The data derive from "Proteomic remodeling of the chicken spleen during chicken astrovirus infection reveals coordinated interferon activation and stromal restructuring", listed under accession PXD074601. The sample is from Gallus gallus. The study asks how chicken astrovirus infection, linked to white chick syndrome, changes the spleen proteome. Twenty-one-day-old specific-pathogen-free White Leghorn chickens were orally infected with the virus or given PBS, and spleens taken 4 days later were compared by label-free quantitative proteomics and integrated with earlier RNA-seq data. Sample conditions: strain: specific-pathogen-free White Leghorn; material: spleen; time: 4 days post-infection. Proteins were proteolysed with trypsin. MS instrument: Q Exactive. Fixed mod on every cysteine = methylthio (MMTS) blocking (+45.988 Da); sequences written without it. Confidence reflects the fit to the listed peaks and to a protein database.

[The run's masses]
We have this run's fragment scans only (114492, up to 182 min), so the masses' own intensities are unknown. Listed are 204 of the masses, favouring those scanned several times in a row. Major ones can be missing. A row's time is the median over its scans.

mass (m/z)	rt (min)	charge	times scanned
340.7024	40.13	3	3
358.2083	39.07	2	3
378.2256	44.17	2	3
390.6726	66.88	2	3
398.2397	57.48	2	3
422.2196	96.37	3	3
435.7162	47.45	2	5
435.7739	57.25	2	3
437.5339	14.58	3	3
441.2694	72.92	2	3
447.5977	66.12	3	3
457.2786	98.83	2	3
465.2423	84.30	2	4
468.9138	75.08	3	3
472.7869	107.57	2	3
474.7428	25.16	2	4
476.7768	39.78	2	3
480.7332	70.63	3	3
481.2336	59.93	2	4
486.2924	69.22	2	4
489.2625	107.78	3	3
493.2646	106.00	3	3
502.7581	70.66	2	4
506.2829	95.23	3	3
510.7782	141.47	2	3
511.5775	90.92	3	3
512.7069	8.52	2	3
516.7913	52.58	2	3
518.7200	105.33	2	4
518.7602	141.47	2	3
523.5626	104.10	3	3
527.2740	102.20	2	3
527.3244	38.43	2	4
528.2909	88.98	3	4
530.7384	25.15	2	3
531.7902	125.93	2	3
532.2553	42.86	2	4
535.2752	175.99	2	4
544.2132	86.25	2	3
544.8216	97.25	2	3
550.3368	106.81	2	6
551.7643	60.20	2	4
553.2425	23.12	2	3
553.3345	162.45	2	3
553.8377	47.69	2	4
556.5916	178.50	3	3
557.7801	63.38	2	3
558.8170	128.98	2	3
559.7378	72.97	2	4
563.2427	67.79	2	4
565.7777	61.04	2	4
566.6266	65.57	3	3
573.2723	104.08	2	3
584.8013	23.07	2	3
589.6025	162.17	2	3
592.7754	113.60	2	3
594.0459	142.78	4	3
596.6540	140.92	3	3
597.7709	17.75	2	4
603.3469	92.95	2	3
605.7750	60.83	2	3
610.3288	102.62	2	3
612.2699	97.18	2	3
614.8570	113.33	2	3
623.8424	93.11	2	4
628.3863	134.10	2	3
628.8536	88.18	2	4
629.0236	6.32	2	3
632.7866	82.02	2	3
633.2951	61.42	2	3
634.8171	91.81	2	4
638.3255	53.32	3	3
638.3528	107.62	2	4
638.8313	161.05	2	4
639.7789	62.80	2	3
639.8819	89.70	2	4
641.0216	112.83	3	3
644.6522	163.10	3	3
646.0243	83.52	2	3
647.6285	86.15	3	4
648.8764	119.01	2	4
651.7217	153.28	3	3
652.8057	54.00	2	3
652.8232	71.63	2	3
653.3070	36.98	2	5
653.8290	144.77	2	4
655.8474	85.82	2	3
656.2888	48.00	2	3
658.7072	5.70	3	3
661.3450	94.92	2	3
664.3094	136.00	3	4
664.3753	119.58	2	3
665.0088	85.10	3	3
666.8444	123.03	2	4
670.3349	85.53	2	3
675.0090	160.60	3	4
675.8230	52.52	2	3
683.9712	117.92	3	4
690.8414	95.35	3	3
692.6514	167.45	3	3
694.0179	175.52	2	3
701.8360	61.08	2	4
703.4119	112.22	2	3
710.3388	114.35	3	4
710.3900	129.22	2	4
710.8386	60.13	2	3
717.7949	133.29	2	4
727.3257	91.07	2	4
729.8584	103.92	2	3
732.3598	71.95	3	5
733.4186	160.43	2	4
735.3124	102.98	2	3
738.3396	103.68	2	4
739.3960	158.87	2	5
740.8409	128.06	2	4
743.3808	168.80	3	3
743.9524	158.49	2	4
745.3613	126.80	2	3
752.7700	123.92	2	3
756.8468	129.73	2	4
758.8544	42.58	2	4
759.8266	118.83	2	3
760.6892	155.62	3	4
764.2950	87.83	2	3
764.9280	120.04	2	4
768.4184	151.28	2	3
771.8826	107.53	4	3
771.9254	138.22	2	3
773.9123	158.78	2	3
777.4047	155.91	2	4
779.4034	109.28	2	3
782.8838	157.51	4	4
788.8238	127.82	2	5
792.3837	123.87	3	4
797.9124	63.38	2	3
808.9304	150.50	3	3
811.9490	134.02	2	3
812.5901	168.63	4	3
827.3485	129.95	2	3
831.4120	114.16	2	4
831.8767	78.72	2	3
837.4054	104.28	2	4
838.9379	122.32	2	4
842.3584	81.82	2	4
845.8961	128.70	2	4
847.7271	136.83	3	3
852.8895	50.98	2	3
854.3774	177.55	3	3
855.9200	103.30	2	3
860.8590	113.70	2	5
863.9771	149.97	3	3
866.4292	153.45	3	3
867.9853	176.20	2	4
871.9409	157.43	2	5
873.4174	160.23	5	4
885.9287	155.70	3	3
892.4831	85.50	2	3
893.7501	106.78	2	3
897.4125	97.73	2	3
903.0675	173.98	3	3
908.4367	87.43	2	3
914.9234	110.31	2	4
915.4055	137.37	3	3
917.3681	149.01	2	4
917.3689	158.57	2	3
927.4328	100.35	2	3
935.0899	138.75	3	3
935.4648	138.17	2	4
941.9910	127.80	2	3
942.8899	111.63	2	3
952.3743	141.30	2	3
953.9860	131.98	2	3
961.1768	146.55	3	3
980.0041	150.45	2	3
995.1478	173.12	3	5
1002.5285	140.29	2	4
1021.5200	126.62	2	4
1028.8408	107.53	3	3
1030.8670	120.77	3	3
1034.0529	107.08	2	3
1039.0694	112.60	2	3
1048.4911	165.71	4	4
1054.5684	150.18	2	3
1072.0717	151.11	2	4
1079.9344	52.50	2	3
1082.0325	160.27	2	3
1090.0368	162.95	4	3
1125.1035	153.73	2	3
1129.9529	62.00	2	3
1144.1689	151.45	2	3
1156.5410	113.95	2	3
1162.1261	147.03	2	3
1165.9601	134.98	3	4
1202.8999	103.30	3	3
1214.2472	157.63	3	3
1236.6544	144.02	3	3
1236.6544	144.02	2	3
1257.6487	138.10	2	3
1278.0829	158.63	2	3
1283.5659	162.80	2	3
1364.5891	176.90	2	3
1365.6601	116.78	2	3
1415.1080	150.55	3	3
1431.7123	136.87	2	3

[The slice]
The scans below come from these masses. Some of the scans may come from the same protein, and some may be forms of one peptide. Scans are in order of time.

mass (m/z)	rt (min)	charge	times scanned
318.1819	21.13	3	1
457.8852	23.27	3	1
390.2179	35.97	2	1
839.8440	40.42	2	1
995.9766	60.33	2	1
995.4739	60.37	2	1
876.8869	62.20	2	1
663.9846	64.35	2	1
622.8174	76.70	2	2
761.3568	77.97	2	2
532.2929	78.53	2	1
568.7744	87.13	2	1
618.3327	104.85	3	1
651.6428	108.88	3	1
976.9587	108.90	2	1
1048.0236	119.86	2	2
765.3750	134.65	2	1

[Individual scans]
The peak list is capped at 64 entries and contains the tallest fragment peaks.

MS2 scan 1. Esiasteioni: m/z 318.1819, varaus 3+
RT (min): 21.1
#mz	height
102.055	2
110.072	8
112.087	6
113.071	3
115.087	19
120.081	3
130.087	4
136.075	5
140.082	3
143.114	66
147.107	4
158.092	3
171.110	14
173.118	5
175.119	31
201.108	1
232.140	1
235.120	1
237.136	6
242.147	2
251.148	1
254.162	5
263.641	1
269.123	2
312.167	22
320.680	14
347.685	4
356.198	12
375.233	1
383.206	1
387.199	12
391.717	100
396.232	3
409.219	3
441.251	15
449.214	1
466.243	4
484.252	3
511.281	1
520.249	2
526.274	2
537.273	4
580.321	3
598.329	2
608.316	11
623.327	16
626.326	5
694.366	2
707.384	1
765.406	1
Assignments:
ion	m/z
y1	175.12
y3	387.20
y5++	320.68
y6++	356.20
y7++	391.72
y8++	441.25
b3	242.15
y1-NH3	158.09
y4-NH3	526.27
y4-NH3++	263.64
y5-NH3	623.33
y5-NH3++	312.17
y6-NH3	694.37
y6-NH3++	347.69
y7-NH3	765.41
y7-NH3++	383.21
PR internal	254.16
AAPR internal	396.23
PRPD internal	466.24
Imm-R-NH3	112.09
Best hit: AVAAPRPDR (0.99)
Source protein: Cold shock domain-containing protein E1 (CSDE1, A0A8V0ZY56)

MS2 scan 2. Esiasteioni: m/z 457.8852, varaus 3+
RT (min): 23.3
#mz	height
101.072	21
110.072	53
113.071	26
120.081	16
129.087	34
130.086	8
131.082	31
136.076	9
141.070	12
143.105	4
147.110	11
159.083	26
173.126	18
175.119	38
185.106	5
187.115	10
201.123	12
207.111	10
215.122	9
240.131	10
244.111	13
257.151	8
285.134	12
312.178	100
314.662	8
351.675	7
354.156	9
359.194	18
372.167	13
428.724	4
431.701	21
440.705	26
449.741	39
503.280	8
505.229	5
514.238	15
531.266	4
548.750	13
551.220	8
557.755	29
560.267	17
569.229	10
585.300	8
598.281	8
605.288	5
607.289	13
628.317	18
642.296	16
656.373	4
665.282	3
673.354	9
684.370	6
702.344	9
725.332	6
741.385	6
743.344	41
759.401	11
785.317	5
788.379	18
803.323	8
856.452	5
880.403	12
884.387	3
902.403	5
Assignments:
ion	m/z
y1	175.12
y2	312.18
y4	514.24
y5	642.30
y6	743.34
y7	880.40
y7++	440.71
y9++	557.76
y10++	607.29
y6-H2O	725.33
y7-H2O++	431.70
y8-H2O++	505.23
y9-H2O++	548.75
y10-H2O++	598.28
b3-H2O	240.13
a2	131.08
TV internal	201.12
FH internal	285.13
SFH-H2O internal	354.16
SFH internal	372.17
Imm-Q	101.07
Imm-H	110.07
Imm-F	120.08
Best hit: GTVSFHTQSDHR (0.99)
Source protein: Cold shock domain-containing protein E1 (CSDE1, A0A8V0ZY56)

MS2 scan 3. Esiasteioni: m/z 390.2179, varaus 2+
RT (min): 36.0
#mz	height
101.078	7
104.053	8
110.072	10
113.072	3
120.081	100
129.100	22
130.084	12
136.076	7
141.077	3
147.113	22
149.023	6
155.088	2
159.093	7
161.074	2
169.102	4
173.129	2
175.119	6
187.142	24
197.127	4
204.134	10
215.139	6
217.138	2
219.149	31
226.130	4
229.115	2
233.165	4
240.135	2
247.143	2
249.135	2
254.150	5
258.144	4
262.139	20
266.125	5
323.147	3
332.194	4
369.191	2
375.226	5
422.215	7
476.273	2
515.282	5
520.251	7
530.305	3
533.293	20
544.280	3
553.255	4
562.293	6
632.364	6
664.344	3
Assignments:
ion	m/z
y1	147.11
y2	262.14
y3	375.23
y4	476.27
y5	533.29
y6	632.36
b2	247.14
y1-NH3	130.08
y5-H2O	515.28
y5-H2O++	258.14
a2	219.15
TI-H2O internal	197.13
TI internal	215.14
Imm-F	120.08
Best hit: FVGTIDK (0.99)
Source protein: Cold shock domain-containing protein E1 (CSDE1, A0A8V0ZY56)

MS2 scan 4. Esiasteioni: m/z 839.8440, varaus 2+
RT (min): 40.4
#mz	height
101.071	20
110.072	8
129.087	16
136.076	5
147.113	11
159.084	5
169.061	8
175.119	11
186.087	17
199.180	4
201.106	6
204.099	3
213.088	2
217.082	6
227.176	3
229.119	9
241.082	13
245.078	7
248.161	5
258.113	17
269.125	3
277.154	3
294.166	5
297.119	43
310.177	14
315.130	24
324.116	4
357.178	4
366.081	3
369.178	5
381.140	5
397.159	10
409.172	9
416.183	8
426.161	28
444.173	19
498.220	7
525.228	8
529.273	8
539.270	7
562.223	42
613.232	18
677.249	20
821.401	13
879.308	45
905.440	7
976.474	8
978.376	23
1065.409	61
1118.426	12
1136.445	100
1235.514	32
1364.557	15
Assignments:
ion	m/z
y1	175.12
y2	324.12
y4	562.22
y5	677.25
y7	879.31
y8	978.38
y9	1065.41
y10	1136.45
y11	1235.51
y12	1364.56
b3	315.13
b4	444.17
y10-H2O	1118.43
b2-H2O	169.06
b3-H2O	297.12
b4-H2O	426.16
b5-H2O	525.23
GQ internal	186.09
EV internal	229.12
QEV internal	357.18
Imm-Q	101.07
Imm-H	110.07
Best hit: EGQEVASVSDDHTCR (0.99)
Source protein: Nucleoporin Nup37 (NUP37, A0A8V0YCU0)

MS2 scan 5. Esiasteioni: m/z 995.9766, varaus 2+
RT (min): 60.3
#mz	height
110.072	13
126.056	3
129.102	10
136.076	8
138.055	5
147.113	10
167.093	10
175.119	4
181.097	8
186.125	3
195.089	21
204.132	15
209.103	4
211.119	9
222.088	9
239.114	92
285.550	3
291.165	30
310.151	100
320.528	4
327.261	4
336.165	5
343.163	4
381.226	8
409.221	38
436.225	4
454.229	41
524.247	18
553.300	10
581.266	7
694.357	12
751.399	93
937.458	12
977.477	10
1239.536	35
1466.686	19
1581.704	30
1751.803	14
Assignments:
ion	m/z
y1	147.11
y2	204.13
y3	291.17
y4	454.23
y5	553.30
y7	751.40
y9	937.46
y14	1466.69
y15	1581.70
y17	1751.80
b2	239.11
b3	310.15
b4	409.22
b5	524.25
b6	581.27
b7	694.36
b12	1239.54
y1-H2O	129.10
y2-H2O	186.13
y4-H2O	436.23
a2	211.12
a4	381.23
HA internal	209.10
AVN(+0.98)G internal	343.16
Imm-H	110.07
Imm-Y	136.08
Best hit: THAVN(+0.98)GITEEADPTVYSGK at M+1 (0.90)
Source protein: Cold shock domain-containing protein E1 (CSDE1, A0A8V0ZY56)

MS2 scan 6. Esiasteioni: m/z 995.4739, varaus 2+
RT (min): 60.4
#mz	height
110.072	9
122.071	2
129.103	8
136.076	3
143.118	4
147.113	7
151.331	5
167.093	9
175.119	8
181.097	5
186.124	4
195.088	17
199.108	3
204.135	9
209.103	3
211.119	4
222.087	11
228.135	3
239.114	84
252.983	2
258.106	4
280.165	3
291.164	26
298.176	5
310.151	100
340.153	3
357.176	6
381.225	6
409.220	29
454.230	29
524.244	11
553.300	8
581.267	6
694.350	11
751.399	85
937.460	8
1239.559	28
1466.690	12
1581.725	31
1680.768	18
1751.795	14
Assignments:
ion	m/z
y1	147.11
y2	204.14
y3	291.16
y4	454.23
y5	553.30
y7	751.40
y9	937.46
y14	1466.69
y15	1581.73
b2	239.11
b3	310.15
b4	409.22
b5	524.24
b6	581.27
b7	694.35
b12	1239.56
y1-H2O	129.10
y2-H2O	186.12
a2	211.12
a4	381.23
PT-H2O internal	181.10
PT internal	199.11
HA internal	209.10
PTV-H2O internal	280.17
PTV internal	298.18
Imm-H	110.07
Imm-Y	136.08
Best hit: THAVN(+0.98)GITEEADPTVYSGK (0.99)
Source protein: Cold shock domain-containing protein E1 (CSDE1, A0A8V0ZY56)

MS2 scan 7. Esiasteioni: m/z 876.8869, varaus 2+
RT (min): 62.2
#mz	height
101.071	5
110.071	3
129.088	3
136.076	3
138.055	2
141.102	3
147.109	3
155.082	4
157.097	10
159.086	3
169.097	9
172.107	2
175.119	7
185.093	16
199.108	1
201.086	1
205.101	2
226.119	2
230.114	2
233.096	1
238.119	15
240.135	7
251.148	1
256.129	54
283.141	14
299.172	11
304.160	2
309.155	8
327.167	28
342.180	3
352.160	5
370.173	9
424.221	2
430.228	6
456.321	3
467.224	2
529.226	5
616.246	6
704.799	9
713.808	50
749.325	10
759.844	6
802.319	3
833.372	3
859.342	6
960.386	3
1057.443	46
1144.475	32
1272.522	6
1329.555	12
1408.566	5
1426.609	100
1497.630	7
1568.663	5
Assignments:
ion	m/z
y1	175.12
y2	304.16
y3	467.22
y6	802.32
y7	859.34
y8	960.39
y9	1057.44
y9++	529.23
y10	1144.48
y11	1272.52
y12	1329.56
y13	1426.61
y13++	713.81
y14	1497.63
y14++	749.33
y16++	833.37
b2	185.09
b3	256.13
b4	327.17
b5	424.22
y13-H2O++	704.80
b3-H2O	238.12
b4-H2O	309.16
a2	157.10
a4	299.17
PA-CO internal	141.10
PG internal	155.08
PA internal	169.10
PT internal	199.11
APG internal	226.12
PAA internal	240.14
PGQ internal	283.14
PGQS internal	370.17
Imm-Q	101.07
Imm-Y	136.08
Best hit: SPAAPGQSPTGSVCYER (0.99)
Source protein: Cold shock domain-containing protein E1 (CSDE1, A0A8V0ZY56)

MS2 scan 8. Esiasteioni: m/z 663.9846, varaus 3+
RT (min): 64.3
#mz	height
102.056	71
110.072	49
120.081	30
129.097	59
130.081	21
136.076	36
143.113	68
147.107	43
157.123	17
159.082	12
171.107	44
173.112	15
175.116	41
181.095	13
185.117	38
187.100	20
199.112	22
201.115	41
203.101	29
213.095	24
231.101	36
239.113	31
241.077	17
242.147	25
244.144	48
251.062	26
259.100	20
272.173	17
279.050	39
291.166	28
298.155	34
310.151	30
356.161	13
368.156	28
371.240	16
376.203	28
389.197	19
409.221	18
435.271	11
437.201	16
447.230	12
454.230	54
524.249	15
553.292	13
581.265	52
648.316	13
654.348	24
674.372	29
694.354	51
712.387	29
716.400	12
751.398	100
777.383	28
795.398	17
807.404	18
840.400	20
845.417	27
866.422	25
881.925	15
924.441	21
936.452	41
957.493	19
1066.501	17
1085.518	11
Same neutral mass as scan 6, at another charge, but 4 min later. The peaks in common include scan 6's b4, b5, b6, b7, y3, y4, y5 and y7.
Assignments:
ion	m/z
y3	291.17
y4	454.23
y5	553.29
y6	654.35
y7	751.40
y7++	376.20
y8	866.42
y10	1066.50
b2	239.11
b3	310.15
b4	409.22
b5	524.25
b6	581.27
b7	694.35
b8	795.40
b9	924.44
y4-NH3	437.20
b8-H2O	777.38
b8-H2O++	389.20
Imm-E	102.06
Imm-H	110.07
Imm-Y	136.08
Best hit: THAVN(+0.98)GITEEADPTVYSGK (0.98)
Source protein: Cold shock domain-containing protein E1 (CSDE1, A0A8V0ZY56)

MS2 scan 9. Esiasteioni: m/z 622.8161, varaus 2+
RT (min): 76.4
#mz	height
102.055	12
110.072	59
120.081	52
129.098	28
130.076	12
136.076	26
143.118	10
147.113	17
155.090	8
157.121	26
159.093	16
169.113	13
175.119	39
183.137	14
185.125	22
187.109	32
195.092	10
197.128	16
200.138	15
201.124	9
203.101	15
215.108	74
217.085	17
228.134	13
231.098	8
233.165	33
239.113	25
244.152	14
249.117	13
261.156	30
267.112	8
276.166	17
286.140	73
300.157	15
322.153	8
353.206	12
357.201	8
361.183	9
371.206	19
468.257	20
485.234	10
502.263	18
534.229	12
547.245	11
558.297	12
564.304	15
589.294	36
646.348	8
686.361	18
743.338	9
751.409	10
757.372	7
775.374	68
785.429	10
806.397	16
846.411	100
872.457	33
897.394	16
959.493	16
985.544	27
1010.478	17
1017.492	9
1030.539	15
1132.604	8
Assignments:
ion	m/z
y1	175.12
y2	276.17
y4	502.26
y5	589.29
y6	775.37
y7	846.41
y8	959.49
y9	1030.54
b3	286.14
y4-NH3	485.23
a2	187.11
DAI internal	300.16
IAW internal	371.21
Imm-E	102.06
Imm-W	159.09
Best hit: VDAIAWSPETR (0.99)
Source protein: Nucleoporin Nup37 (NUP37, A0A8V0YCU0)

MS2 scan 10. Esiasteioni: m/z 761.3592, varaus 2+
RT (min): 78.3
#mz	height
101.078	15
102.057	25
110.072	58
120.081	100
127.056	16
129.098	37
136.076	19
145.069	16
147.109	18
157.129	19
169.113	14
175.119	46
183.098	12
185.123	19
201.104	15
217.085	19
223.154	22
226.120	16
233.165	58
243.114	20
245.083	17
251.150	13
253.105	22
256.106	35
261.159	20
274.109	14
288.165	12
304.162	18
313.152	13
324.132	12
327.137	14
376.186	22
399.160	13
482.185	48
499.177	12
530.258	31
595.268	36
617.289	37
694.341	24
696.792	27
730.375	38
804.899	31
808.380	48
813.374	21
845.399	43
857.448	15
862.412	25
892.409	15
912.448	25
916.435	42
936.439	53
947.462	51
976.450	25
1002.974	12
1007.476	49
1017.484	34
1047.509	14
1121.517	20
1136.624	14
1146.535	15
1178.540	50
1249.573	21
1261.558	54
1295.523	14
Assignments:
ion	m/z
y1	175.12
y2	304.16
y4	530.26
y5	617.29
y6	730.38
y7	845.40
y8	916.44
y9	1017.48
y10	1146.54
y11	1261.56
b2	261.16
b3	376.19
a2	233.17
Imm-F	120.08
Best hit: FLDETADLSPEER (0.99)
Source protein: Ubiquitin carboxyl-terminal hydrolase (UCH-L1, A1IMF0)

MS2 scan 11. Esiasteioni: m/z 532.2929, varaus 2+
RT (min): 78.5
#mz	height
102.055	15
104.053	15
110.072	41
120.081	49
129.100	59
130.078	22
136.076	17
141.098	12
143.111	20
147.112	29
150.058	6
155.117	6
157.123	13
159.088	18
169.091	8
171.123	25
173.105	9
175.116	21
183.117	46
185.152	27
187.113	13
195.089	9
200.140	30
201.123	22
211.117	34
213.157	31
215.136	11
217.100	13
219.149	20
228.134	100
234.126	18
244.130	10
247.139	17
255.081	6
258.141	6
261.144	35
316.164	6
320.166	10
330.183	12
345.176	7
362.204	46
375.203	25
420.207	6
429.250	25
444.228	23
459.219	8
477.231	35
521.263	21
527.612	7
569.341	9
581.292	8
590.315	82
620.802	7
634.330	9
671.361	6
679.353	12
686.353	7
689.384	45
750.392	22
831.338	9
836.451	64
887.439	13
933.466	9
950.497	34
Assignments:
ion	m/z
y1	147.11
y3	362.20
y4	477.23
y5	590.32
y6	689.38
y7	836.45
y8	950.50
b2	228.13
b3	375.20
y2-NH3	244.13
y3-NH3	345.18
y4-H2O	459.22
y8-NH3	933.47
b5-H2O	569.34
a2	200.14
Imm-F	120.08
Best hit: INFVIDTNK (0.99)
Source protein: Cold shock domain-containing protein E1 (CSDE1, A0A8V0ZY56)

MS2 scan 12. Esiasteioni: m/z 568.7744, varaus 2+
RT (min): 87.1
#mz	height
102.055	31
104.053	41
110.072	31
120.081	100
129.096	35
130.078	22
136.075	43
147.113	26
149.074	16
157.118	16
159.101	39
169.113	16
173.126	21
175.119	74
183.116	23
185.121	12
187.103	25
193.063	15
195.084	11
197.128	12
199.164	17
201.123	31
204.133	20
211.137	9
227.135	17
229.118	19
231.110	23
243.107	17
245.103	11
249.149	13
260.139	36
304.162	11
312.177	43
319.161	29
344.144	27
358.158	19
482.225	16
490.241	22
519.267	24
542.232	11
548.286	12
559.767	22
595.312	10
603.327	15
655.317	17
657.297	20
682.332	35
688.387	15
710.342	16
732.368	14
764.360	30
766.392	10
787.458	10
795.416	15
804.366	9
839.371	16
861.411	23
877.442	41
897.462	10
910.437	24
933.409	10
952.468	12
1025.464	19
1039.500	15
Assignments:
ion	m/z
y1	175.12
y2	304.16
y3	490.24
y4	603.33
y5	732.37
y6	861.41
p-H2O++	559.77
Imm-E	102.06
Imm-F	120.08
Best hit: QFEEIWER (0.90)
Source protein: Unconventional myosin-VI (MYO6, Q9I8D1)

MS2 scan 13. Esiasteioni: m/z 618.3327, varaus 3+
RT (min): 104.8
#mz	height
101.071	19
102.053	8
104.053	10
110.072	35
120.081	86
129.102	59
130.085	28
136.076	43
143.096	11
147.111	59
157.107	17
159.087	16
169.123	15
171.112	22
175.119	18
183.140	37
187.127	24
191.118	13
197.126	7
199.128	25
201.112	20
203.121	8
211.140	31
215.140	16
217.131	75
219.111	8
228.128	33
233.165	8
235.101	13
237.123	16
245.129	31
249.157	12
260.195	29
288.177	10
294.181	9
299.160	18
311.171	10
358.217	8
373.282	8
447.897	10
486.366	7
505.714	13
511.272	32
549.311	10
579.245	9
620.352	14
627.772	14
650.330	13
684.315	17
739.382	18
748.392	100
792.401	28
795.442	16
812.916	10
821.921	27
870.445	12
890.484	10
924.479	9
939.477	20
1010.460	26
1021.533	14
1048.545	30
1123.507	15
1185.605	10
Assignments:
ion	m/z
y1	147.11
y2	260.20
y3	373.28
y4	486.37
y8	890.48
y10	1048.55
y11	1185.61
y12++	650.33
y14++	748.39
y15++	821.92
y16++	870.45
b3	358.22
b13++	684.32
y1-H2O	129.10
y1-NH3	130.09
y14-H2O++	739.38
y15-H2O++	812.92
PVN internal	311.17
Imm-H	110.07
Imm-F	120.08
Best hit: LPFPVNHGTSSDDLLLK (0.99)
Source protein: Ubiquitin carboxyl-terminal hydrolase (UCH-L1, A1IMF0)

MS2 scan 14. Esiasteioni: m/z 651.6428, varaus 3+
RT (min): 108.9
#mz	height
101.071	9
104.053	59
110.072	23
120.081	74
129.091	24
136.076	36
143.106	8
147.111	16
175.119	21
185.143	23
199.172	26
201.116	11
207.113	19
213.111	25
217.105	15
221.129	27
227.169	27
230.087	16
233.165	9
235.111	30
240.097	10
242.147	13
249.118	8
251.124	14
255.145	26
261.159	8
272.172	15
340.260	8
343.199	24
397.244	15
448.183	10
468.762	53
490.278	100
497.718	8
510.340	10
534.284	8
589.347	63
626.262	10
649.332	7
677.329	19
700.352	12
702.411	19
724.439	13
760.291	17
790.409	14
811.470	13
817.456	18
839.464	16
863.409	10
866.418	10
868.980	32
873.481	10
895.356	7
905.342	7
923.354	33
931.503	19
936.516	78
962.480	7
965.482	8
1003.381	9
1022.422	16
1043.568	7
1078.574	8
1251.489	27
Assignments:
ion	m/z
y1	175.12
y2	272.17
y4	490.28
y5	589.35
y7	817.46
y8	931.50
b7	760.29
b8	923.35
b9	1022.42
b11	1251.49
y2-NH3	255.15
b8-H2O	905.34
a2	221.13
a8	895.36
Imm-H	110.07
Imm-F	120.08
Imm-Y	136.08
Best hit: TFDGHSDYVNDLVFAPR (0.99)
Source protein: Nucleoporin Nup37 (NUP37, A0A8V0YCU0)

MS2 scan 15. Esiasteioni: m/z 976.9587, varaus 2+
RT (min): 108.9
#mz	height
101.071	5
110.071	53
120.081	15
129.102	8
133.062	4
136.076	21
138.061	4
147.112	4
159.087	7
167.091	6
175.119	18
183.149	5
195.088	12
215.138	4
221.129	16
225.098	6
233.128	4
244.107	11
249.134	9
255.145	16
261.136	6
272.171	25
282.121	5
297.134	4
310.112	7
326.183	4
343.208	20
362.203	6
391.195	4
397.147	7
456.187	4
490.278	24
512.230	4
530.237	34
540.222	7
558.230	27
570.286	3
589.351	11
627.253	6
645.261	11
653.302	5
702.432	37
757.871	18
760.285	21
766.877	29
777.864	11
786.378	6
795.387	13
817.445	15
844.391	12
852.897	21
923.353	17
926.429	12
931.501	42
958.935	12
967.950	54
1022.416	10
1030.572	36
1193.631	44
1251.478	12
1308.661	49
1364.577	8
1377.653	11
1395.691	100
Same neutral mass as scan 14, at another charge and at about the same time. Recurring here: that scan's b9, b11, y1, y2, y4, y5, y7 and y8.
Assignments:
ion	m/z
y1	175.12
y2	272.17
y3	343.21
y4	490.28
y5	589.35
y6	702.43
y7	817.45
y8	931.50
y9	1030.57
y10	1193.63
y11	1308.66
y12	1395.69
y13++	766.88
y14++	795.39
y15++	852.90
y16++	926.43
b5	558.23
b6	645.26
b7	760.29
b8	923.35
b9	1022.42
b11	1251.48
b12	1364.58
y2-NH3	255.15
y3-NH3	326.18
y13-H2O++	757.87
y14-H2O++	786.38
y15-NH3++	844.39
b5-H2O	540.22
b6-H2O	627.25
a2	221.13
a5	530.24
p-H2O++	967.95
GH-CO internal	167.09
GH internal	195.09
HS internal	225.10
GHS internal	282.12
DGH internal	310.11
DGHS internal	397.15
Imm-H	110.07
Imm-F	120.08
Imm-Y	136.08
Best hit: TFDGHSDYVNDLVFAPR (0.99)
Source protein: Nucleoporin Nup37 (NUP37, A0A8V0YCU0)

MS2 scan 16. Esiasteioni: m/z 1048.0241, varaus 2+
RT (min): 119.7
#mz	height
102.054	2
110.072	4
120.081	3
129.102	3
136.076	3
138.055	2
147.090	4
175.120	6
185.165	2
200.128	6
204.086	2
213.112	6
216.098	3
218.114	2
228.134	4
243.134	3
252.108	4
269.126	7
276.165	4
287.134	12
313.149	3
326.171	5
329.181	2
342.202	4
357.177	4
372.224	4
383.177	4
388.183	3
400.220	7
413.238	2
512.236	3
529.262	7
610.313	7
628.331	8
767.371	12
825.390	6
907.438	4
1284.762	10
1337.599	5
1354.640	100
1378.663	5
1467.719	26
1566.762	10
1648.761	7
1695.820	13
Assignments:
ion	m/z
y1	175.12
y2	276.17
y6	767.37
y11	1354.64
y12	1467.72
y13	1566.76
y14	1695.82
b3	287.13
b4	400.22
b5	529.26
b6	628.33
y3-NH3	388.18
y11-NH3	1337.60
b3-H2O	269.13
b5-NH3	512.24
b6-H2O	610.31
a4	372.22
TN internal	216.10
NI internal	228.13
IE internal	243.13
PNT internal	313.15
TNI internal	329.18
IEV internal	342.20
NIE internal	357.18
Imm-E	102.05
Imm-F	120.08
Best hit: ATNIEVLPNTFQFTNETR (0.90)
Source protein: Cold shock domain-containing protein E1 (CSDE1, A0A8V0ZY56)

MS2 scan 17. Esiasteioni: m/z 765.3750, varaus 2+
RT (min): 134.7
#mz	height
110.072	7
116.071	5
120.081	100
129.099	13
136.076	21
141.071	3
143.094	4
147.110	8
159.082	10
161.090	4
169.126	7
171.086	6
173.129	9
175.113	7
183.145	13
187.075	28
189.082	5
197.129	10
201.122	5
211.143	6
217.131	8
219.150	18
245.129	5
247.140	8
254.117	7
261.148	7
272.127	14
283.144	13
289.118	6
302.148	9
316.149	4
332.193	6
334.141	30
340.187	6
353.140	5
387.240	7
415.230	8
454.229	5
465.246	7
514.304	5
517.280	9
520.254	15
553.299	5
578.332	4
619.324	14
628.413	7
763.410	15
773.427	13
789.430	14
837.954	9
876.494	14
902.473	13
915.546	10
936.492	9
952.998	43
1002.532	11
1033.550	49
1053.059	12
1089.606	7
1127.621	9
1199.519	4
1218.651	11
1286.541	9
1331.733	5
Assignments:
ion	m/z
y1	147.11
y3	332.19
y5	520.25
y6	619.32
y8	789.43
y9	936.49
y10	1033.55
y10++	517.28
b2	187.08
b3	334.14
PFG internal	302.15
PFGIV internal	514.30
Imm-F	120.08
Imm-Y	136.08
Best hit: GEFYPFGIVGMANK (0.99)
Source protein: Cold shock domain-containing protein E1 (CSDE1, A0A8V0ZY56)

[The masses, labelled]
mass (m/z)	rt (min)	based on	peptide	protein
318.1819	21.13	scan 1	AVAAPRPDR	CSDE1
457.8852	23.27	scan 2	GTVSFHTQSDHR	CSDE1
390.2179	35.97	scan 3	FVGTIDK	CSDE1
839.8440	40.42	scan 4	EGQEVASVSDDHTCR	NUP37
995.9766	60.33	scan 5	THAVN(+0.98)GITEEADPTVYSGK at M+1	CSDE1
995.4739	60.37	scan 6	THAVN(+0.98)GITEEADPTVYSGK	CSDE1
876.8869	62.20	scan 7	SPAAPGQSPTGSVCYER	CSDE1
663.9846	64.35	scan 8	THAVN(+0.98)GITEEADPTVYSGK	CSDE1
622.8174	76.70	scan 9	VDAIAWSPETR	NUP37
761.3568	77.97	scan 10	FLDETADLSPEER	UCH-L1
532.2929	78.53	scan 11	INFVIDTNK	CSDE1
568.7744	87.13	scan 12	QFEEIWER	MYO6
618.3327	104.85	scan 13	LPFPVNHGTSSDDLLLK	UCH-L1
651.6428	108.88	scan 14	TFDGHSDYVNDLVFAPR	NUP37
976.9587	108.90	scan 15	TFDGHSDYVNDLVFAPR	NUP37
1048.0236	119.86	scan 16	ATNIEVLPNTFQFTNETR	CSDE1
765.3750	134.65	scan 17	GEFYPFGIVGMANK	CSDE1

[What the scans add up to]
- Scans 1, 2, 3, 5, 6, 7, 8, 11, 16 and 17: 8 peptides of Cold shock domain-containing protein E1 (CSDE1, A0A8V0ZY56). These scans cover residues 116-132, 158-166, 331-348, 416-434, 580-598, 627-640 and 742-750 of its 796 residues.
- Scans 4, 9, 14 and 15: 3 peptides of Nucleoporin Nup37 (NUP37, A0A8V0YCU0). These scans cover residues 75-85 and 119-150 of its 347 residues.
- Scans 10 and 13: 2 peptides of Ubiquitin carboxyl-terminal hydrolase (UCH-L1, A1IMF0). These scans cover residues 117-129 and 180-196 of its 224 residues.